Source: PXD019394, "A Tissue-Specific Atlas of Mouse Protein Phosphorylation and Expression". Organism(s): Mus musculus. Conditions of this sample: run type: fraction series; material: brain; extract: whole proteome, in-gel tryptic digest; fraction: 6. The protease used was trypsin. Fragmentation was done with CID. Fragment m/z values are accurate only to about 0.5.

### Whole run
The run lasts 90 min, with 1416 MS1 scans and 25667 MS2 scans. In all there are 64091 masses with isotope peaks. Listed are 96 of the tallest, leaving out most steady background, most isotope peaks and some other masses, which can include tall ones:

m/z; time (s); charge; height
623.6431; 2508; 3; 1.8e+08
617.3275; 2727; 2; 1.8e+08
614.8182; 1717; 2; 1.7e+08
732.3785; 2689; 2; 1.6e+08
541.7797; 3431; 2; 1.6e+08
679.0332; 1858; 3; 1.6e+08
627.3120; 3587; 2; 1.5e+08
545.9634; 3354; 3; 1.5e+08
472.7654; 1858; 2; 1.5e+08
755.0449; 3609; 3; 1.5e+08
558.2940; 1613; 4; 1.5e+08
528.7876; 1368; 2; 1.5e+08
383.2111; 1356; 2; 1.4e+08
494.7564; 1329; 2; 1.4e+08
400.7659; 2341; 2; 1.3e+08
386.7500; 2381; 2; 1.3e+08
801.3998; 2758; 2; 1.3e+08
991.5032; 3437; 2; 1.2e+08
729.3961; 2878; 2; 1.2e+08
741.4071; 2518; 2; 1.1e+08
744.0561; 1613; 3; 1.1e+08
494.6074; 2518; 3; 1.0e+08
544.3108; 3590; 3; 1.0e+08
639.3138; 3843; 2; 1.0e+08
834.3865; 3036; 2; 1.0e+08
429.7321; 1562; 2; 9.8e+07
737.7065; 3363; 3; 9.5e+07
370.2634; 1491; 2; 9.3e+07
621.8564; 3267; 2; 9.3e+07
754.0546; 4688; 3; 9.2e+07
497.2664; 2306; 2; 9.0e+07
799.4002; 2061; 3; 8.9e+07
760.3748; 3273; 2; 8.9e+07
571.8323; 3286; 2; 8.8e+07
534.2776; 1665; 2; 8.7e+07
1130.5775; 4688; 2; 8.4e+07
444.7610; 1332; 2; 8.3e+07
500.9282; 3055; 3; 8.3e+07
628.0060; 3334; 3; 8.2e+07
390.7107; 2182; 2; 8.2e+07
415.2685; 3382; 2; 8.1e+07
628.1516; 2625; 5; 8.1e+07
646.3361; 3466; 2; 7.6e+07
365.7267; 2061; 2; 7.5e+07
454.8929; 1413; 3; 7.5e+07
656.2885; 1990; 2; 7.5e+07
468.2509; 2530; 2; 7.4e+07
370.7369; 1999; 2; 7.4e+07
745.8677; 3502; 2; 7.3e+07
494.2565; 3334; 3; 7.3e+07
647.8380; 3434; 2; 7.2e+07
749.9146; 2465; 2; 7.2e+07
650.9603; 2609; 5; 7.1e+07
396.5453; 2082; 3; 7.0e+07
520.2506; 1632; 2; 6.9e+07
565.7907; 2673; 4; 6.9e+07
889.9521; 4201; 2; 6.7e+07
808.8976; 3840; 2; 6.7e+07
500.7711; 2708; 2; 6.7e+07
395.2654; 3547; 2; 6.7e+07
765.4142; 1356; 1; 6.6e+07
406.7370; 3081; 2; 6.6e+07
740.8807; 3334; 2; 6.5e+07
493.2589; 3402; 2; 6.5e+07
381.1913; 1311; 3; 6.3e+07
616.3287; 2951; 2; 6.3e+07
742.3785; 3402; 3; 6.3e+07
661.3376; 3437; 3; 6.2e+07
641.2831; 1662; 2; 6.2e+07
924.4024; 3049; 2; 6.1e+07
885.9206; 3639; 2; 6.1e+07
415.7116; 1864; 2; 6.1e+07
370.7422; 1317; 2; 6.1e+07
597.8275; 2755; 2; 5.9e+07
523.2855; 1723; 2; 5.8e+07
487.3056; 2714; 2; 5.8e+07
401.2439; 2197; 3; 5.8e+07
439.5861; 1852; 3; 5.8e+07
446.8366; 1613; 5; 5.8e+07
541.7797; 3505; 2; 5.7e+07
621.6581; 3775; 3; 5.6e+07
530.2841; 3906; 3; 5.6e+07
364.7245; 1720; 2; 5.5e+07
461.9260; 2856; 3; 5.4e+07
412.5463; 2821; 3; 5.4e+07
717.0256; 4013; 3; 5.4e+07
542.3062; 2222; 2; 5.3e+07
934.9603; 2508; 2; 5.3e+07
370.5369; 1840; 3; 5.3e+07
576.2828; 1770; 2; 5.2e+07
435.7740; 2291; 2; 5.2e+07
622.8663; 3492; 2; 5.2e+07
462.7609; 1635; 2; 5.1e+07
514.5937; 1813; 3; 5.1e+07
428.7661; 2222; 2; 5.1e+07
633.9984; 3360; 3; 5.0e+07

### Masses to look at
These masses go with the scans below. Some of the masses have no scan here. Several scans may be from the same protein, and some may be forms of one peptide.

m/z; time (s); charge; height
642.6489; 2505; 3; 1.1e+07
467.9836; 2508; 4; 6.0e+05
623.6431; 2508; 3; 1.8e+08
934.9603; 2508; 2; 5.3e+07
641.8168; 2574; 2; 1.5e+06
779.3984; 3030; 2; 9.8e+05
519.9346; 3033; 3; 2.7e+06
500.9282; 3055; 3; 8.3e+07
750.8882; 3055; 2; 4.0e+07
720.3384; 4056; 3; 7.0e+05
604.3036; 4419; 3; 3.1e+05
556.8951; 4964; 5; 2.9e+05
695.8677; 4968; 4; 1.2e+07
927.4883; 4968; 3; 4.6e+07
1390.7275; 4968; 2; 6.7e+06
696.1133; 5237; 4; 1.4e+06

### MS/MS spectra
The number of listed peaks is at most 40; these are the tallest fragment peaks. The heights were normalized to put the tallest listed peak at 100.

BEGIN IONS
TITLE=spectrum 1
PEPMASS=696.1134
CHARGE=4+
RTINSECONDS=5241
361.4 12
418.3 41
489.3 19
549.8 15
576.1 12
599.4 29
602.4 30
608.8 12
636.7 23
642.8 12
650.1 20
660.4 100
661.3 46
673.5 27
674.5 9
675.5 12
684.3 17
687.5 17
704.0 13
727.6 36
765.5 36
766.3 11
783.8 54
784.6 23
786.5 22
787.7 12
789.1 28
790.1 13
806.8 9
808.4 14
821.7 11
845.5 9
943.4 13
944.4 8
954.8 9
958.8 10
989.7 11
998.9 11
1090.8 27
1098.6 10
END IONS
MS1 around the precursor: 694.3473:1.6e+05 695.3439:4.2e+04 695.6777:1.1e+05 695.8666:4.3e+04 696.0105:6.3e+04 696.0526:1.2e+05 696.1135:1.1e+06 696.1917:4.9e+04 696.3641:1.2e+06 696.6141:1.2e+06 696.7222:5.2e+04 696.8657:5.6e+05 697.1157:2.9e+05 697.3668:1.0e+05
Assigned peaks: y_3+ = 361.4, y_4+ = 418.3, y_5+ = 489.3, y_6+ = 602.4, y_7+ = 673.5, y_8+ = 786.5, b_10+ = 1098.6, b_10++ = 549.8, b_11++ = 599.4, b_21++ = 1090.8, b_19-H2O++ = 989.7, y_7+ isotope = 674.5, y_8+ isotope = 787.7
Top candidate: N(+0.98)DANPETHAFVTSPEIVTALAIAGTLK
Match probability: 55%
Other possibilities: NDAN(+0.98)PETHAFVTSPEIVTALAIAGTLK, 30%
The doubt is over which residue is modified.
Source protein: Aconitate hydratase, mitochondrial (Aco2, Q99KI0)

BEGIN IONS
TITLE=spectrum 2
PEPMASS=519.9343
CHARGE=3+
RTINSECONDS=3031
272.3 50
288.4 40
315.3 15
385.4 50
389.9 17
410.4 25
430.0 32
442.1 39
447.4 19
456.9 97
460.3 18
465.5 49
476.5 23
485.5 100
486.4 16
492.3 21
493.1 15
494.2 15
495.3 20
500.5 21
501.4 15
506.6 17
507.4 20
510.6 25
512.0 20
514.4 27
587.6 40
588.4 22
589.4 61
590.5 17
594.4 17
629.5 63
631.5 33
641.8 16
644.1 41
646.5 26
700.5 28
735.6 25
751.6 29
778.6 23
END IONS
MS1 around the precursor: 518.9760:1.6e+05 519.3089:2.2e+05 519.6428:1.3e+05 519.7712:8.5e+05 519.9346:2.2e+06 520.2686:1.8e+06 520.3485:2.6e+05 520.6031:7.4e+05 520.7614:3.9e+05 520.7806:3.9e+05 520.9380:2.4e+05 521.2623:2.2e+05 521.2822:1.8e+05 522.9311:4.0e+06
Assigned peaks: y_2+ = 272.3, y_3+ = 385.4, y_5+ = 629.5, y_6+ = 700.5, y_8++ = 456.9, y_9++ = 492.3, y_11++ = 641.8, b_4++ = 288.4, b_5+ = 646.5, b_7++ = 430.0, b_8++ = 465.5, b_10++ = 587.6, b_11++ = 644.1
Top candidate: FKLE(+57.02)APDADELPR
Match probability: 40%
Other possibilities: FKLEAPD(+57.02)ADELPR, 30%
The doubt is over which residue is modified.
Source protein: Aconitate hydratase, mitochondrial (Aco2, Q99KI0), if the peptide is right

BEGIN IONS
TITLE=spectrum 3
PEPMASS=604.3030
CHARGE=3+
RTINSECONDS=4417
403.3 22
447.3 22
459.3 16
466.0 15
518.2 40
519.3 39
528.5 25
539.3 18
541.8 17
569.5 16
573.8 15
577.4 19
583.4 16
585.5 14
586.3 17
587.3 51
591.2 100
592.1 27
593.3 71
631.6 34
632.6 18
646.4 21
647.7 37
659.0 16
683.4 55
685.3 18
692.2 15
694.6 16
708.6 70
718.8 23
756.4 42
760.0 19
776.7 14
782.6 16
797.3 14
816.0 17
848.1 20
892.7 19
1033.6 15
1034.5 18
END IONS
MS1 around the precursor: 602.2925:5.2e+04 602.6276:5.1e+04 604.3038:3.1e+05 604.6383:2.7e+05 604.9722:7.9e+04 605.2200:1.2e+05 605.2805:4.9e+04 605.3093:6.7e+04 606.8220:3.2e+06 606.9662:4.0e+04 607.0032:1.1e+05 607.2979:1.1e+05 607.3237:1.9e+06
Assigned peaks: y_5+ = 447.3, y_6+ = 518.2, y_7+ = 631.6, y_9+ = 892.7, y_10++ = 528.5, b_6+ = 756.4, b_8+ = 1033.6, b_9++ = 591.2, b_10++ = 647.7, b_14++ = 797.3, b_13-H2O++ = 760.0, y_7+ isotope = 632.6
Top candidate: DINQE(+57.02)VYNFLATAGAK
Match probability: 40%
Other possibilities: D(+57.02)INQEVYNFLATAGAK, 30%
The doubt is over which residue is modified.
Source protein: Aconitate hydratase, mitochondrial (Aco2, Q99KI0), if the peptide is right

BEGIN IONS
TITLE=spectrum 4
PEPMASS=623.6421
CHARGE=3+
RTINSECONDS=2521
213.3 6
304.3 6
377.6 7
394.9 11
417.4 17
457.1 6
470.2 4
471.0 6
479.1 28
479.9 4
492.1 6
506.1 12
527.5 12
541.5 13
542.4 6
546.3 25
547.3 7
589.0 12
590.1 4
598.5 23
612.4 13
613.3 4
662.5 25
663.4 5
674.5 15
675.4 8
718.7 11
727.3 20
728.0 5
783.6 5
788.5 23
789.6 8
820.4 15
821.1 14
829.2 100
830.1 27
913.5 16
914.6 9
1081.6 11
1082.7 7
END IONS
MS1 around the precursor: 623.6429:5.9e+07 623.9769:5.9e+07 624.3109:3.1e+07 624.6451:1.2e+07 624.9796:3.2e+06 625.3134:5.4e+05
Assigned peaks: y_2+ = 304.3, y_3+ = 417.4, y_4+ = 546.3, y_5+ = 674.5, y_6+ = 788.5, y_6++ = 394.9, y_8++ = 479.1, y_14++ = 829.2, b_2+ = 213.3, b_8+ = 913.5, b_9++ = 506.1, b_10+ = 1081.6, b_10++ = 541.5, b_11++ = 598.5, b_12++ = 662.5, b_13++ = 727.3, b_14++ = 783.6, y_9-H2O++ = 527.5, y_4+ isotope = 547.3, y_5+ isotope = 675.4, y_6+ isotope = 789.6, b_8+ isotope = 914.6, b_10+ isotope = 1082.7
Top candidate: IVYGHLDDPANQEIER
Match probability: 99%
Other possibilities: none
Source protein: Aconitate hydratase, mitochondrial (Aco2, Q99KI0)

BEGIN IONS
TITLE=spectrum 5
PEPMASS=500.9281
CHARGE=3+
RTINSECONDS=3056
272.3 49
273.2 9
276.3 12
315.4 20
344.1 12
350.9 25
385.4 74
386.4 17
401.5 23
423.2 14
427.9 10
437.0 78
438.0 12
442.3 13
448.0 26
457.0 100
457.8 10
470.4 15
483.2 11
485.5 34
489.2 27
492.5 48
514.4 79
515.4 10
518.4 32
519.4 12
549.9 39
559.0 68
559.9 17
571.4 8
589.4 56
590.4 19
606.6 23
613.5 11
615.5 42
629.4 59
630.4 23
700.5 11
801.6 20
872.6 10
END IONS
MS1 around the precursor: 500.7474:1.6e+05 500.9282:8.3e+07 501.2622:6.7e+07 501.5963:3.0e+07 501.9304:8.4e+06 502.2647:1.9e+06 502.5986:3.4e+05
Assigned peaks: y_2+ = 272.3, y_3+ = 385.4, y_4+ = 514.4, y_5+ = 629.4, y_5++ = 315.4, y_6+ = 700.5, y_6++ = 350.9, y_8++ = 457.0, y_9++ = 492.5, y_11++ = 613.5, b_2+ = 276.3, b_4+ = 518.4, b_5+ = 589.4, b_6++ = 344.1, b_7+ = 801.6, b_7++ = 401.5, b_8+ = 872.6, b_8++ = 437.0, b_10++ = 559.0, b_11++ = 615.5, y_8-H2O++ = 448.0, b_5-H2O+ = 571.4, b_8-H2O++ = 427.9, b_9-H2O++ = 485.5, b_10-H2O++ = 549.9, b_11-H2O++ = 606.6, y_3+ isotope = 386.4, y_4+ isotope = 515.4, b_4+ isotope = 519.4, b_5+ isotope = 590.4, y_5+ isotope = 630.4
Top candidate: FKLEAPDADELPR
Match probability: 99%
Other possibilities: none
Source protein: Aconitate hydratase, mitochondrial (Aco2, Q99KI0)

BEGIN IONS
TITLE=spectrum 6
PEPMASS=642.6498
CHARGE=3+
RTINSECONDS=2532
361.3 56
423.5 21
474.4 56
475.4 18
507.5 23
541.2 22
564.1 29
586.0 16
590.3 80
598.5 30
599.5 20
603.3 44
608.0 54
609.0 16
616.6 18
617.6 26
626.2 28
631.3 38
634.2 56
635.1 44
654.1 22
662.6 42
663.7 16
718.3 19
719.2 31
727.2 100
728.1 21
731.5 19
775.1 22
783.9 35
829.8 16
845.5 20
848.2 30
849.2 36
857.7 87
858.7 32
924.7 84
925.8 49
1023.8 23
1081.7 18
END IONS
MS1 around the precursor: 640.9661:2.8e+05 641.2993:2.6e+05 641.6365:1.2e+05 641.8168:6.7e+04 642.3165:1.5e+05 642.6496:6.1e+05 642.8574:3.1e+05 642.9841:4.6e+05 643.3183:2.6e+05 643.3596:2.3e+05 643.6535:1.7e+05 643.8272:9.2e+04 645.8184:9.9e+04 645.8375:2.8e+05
Assigned peaks: y_2+ = 361.3, y_3+ = 474.4, y_4+ = 603.3, y_5+ = 731.5, y_6+ = 845.5, y_6++ = 423.5, y_8++ = 507.5, y_14++ = 857.7, b_10+ = 1081.7, b_10++ = 541.2, b_11++ = 598.5, b_12++ = 662.6, b_13++ = 727.2, b_14++ = 783.9, y_3+ isotope = 475.4
Top candidate: IVYGHLDDPANQEIE(+57.02)R
Match probability: 40%
Other possibilities: none
Source protein: Aconitate hydratase, mitochondrial (Aco2, Q99KI0), if the peptide is right

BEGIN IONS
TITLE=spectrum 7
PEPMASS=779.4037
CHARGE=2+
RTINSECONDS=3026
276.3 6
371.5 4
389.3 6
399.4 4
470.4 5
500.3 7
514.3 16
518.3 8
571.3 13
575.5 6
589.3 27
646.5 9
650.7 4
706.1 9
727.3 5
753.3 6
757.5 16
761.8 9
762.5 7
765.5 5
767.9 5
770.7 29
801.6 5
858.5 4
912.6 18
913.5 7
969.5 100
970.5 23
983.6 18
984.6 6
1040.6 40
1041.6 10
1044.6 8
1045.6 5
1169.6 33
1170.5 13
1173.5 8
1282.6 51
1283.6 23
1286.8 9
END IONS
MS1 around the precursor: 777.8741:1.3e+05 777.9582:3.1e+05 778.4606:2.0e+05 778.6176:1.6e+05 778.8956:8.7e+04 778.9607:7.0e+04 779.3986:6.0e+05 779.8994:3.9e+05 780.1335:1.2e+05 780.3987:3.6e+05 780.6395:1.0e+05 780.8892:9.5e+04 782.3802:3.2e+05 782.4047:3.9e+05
Against scan 5, the neutral mass is about 57.03 Da heavier. Shared peaks include scan 5's b_2+, b_4+, b_5+, b_7+ and y_4+. Moved by the same mass: that scan's y_6+ to 757.5.
Assigned peaks: y_4+ = 514.3, y_6+ = 757.5, y_8+ = 969.5, y_9+ = 1040.6, y_10+ = 1169.6, y_11+ = 1282.6, y_12++ = 706.1, b_2+ = 276.3, b_3+ = 389.3, b_4+ = 518.3, b_5+ = 589.3, b_7+ = 801.6, b_9+ = 1044.6, b_10+ = 1173.5, b_11+ = 1286.8, b_4-H2O+ = 500.3, b_5-H2O+ = 571.3, precursor-H2O++ = 770.7, y_8+ isotope = 970.5, y_9+ isotope = 1041.6, b_9+ isotope = 1045.6, y_10+ isotope = 1170.5, y_11+ isotope = 1283.6
Top candidate: FKLEAPDAD(+57.02)ELPR
Match probability: 65%
Other possibilities: none
Source protein: Aconitate hydratase, mitochondrial (Aco2, Q99KI0), if the peptide is right

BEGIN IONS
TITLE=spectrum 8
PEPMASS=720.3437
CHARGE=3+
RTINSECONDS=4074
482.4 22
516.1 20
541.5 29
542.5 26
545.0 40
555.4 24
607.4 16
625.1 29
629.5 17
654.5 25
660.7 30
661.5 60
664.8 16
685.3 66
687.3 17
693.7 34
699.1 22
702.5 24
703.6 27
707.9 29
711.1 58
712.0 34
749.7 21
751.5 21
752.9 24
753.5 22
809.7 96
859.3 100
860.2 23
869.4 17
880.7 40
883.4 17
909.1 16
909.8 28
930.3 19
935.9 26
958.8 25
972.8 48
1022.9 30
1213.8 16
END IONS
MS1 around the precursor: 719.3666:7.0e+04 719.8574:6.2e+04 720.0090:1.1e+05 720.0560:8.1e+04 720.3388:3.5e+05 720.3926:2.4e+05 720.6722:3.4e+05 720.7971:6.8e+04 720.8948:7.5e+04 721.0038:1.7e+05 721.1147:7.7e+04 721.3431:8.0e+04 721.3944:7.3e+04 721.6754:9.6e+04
Assigned peaks: y_5+ = 661.5, y_9++ = 545.0, y_10++ = 625.1, y_11++ = 660.7, y_13++ = 752.9, y_14++ = 809.7, y_15++ = 859.3, y_18++ = 972.8, b_6+ = 541.5, b_7+ = 654.5, b_15++ = 749.7, b_12-H2O++ = 555.4
Top candidate: DVGGIVLANAC(+57.02)GPC(+57.02)IGQWDR with an M+1 precursor
Match probability: 40%
Other possibilities: DVGGIVLAN(+0.98)AC(+57.02)GPC(+57.02)IGQWDR, 15%
Source protein: Aconitate hydratase, mitochondrial (Aco2, Q99KI0), if the peptide is right

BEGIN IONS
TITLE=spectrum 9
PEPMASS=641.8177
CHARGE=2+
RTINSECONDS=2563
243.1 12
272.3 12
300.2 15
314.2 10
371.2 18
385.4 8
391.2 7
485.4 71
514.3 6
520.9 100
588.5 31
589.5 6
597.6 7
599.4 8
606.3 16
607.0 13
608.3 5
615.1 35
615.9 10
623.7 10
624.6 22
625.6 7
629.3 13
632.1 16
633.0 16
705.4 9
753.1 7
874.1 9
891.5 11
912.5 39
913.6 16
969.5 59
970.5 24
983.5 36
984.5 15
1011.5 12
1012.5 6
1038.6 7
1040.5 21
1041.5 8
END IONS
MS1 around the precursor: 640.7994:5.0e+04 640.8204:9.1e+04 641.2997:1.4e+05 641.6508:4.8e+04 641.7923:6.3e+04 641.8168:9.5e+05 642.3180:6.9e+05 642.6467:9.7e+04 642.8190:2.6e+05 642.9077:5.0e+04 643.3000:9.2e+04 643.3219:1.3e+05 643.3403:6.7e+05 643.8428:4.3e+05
Relative to scan 5, this peptide measures about 218.14 Da lighter. Shared peaks include scan 5's y_2+, y_3+, y_4+ and y_5+.
Assigned peaks: y_2+ = 272.3, y_3+ = 385.4, y_4+ = 514.3, y_5+ = 629.3, y_8+ = 969.5, y_8++ = 485.4, y_9+ = 1040.5, y_9++ = 520.9, b_2+ = 243.1, b_3+ = 314.2, b_9+ = 1011.5, precursor-H2O++ = 633.0, y_8+ isotope = 970.5, b_9+ isotope = 1012.5, y_9+ isotope = 1041.5
Top candidate: LEAPD(+57.02)ADELPR
Match probability: 65%
Other possibilities: LEAPDAD(+57.02)ELPR, 5%
The doubt is over which residue is modified.
Source protein: Aconitate hydratase, mitochondrial (Aco2, Q99KI0), if the peptide is right

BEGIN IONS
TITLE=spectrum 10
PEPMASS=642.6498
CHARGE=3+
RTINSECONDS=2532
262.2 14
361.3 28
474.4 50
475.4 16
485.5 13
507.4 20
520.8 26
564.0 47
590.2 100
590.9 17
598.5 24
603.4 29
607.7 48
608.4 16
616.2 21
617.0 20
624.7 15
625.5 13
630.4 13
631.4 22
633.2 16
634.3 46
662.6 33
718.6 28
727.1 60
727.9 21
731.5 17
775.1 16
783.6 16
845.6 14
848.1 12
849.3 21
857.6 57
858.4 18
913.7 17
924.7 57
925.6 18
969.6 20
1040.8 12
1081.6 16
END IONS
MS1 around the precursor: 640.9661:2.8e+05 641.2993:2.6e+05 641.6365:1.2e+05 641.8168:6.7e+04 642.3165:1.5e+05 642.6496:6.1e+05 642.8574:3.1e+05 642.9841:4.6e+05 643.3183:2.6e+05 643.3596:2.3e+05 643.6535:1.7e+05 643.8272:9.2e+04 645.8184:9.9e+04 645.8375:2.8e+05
Assigned peaks: y_2+ = 361.3, y_3+ = 474.4, y_4+ = 603.4, y_5+ = 731.5, y_6+ = 845.6, y_8++ = 507.4, y_14++ = 857.6, b_8+ = 913.7, b_10+ = 1081.6, b_11++ = 598.5, b_12++ = 662.6, b_13++ = 727.1, b_14++ = 783.6, y_3+ isotope = 475.4
Top candidate: IVYGHLDDPANQEIE(+57.02)R
Match probability: 40%
Other possibilities: none
Source protein: Aconitate hydratase, mitochondrial (Aco2, Q99KI0), if the peptide is right

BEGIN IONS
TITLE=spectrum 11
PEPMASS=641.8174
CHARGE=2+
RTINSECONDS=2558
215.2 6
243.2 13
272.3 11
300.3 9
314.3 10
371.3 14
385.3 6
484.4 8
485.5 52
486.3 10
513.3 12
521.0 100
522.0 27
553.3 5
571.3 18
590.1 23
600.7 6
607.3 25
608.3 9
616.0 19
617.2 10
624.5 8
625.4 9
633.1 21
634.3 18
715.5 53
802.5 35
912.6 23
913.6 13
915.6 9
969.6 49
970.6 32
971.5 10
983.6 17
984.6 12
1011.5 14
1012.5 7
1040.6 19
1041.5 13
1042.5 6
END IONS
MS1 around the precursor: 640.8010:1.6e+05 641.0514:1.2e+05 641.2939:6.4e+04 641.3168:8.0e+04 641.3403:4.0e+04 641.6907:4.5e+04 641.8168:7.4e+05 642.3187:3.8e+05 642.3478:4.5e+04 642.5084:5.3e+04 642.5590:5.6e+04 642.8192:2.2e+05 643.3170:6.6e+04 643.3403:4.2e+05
Assigned peaks: y_2+ = 272.3, y_3+ = 385.3, y_4+ = 571.3, y_8+ = 969.6, y_8++ = 485.5, y_9+ = 1040.6, y_9++ = 521.0, b_2+ = 243.2, b_3+ = 314.3, b_9+ = 1011.5, y_4-H2O+ = 553.3, a_2+ = 215.2, a_9+ = 983.6, precursor-H2O++ = 633.1, y_8+ isotope = 970.6, b_9+ isotope = 1012.5, y_9+ isotope = 1041.5
Top candidate: LEAPDADE(+57.02)LPR
Match probability: 70%
Other possibilities: none
Source protein: Aconitate hydratase, mitochondrial (Aco2, Q99KI0), if the peptide is right

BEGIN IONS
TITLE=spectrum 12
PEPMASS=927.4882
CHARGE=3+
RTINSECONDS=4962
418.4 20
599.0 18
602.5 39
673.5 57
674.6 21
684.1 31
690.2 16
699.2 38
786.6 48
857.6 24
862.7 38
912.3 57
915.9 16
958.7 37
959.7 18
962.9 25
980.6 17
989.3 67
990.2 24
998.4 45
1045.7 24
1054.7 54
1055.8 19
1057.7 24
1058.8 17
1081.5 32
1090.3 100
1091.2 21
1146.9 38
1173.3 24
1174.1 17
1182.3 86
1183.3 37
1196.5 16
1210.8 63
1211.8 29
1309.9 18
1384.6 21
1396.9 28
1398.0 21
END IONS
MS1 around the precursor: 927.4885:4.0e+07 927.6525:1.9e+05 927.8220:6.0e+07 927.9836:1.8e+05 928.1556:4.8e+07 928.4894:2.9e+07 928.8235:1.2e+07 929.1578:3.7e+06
Assigned peaks: y_4+ = 418.4, y_6+ = 602.5, y_7+ = 673.5, y_8+ = 786.6, y_9+ = 857.6, y_10+ = 958.7, y_11+ = 1057.7, y_14+ = 1396.9, y_14++ = 699.2, y_18++ = 915.9, b_11+ = 1196.5, b_11++ = 599.0, b_13+ = 1384.6, b_16++ = 862.7, b_17++ = 912.3, b_18++ = 962.9, b_19++ = 998.4, b_20++ = 1054.7, b_21++ = 1090.3, b_22++ = 1146.9, b_23++ = 1182.3, b_24++ = 1210.8, y_14-H2O++ = 690.2, b_13-H2O++ = 684.1, b_20-H2O++ = 1045.7, b_23-H2O++ = 1173.3, y_7+ isotope = 674.6, y_10+ isotope = 959.7, y_11+ isotope = 1058.8, y_14+ isotope = 1398.0
Top candidate: NDANPETHAFVTSPEIVTALAIAGTLK
Match probability: 99%
Other possibilities: none
Source protein: Aconitate hydratase, mitochondrial (Aco2, Q99KI0)

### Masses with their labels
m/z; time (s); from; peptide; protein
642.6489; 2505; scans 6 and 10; IVYGHLDDPANQEIE(+57.02)R (only a guess); Aco2, if the peptide is right
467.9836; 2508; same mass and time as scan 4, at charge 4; IVYGHLDDPANQEIER; Aco2
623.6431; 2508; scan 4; IVYGHLDDPANQEIER; Aco2
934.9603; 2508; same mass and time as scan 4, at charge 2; IVYGHLDDPANQEIER; Aco2
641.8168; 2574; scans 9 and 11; LEAPDADE(+57.02)LPR (uncertain); Aco2, if the peptide is right
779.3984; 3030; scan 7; FKLEAPDAD(+57.02)ELPR (uncertain); Aco2, if the peptide is right
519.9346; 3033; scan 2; FKLE(+57.02)APDADELPR (only a guess); Aco2, if the peptide is right
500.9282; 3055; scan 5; FKLEAPDADELPR; Aco2
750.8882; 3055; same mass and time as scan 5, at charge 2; FKLEAPDADELPR; Aco2
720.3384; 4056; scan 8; DVGGIVLANAC(+57.02)GPC(+57.02)IGQWDR with an M+1 precursor (only a guess); Aco2, if the peptide is right
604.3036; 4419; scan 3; DINQE(+57.02)VYNFLATAGAK (only a guess); Aco2, if the peptide is right
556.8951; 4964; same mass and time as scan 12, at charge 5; NDANPETHAFVTSPEIVTALAIAGTLK; Aco2
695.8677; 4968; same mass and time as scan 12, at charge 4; NDANPETHAFVTSPEIVTALAIAGTLK; Aco2
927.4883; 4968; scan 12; NDANPETHAFVTSPEIVTALAIAGTLK; Aco2
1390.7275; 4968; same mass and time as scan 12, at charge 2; NDANPETHAFVTSPEIVTALAIAGTLK; Aco2
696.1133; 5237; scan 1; N(+0.98)DANPETHAFVTSPEIVTALAIAGTLK (site uncertain); Aco2

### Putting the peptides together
- Scans 1, 4, 5 and 12: 3 peptides of Aconitate hydratase, mitochondrial (Aco2, Q99KI0). These scans cover residues 69-84, 480-506 and 522-534 of its 780 residues. Scans 2, 3, 6, 7, 8, 9, 10 and 11 may belong here too.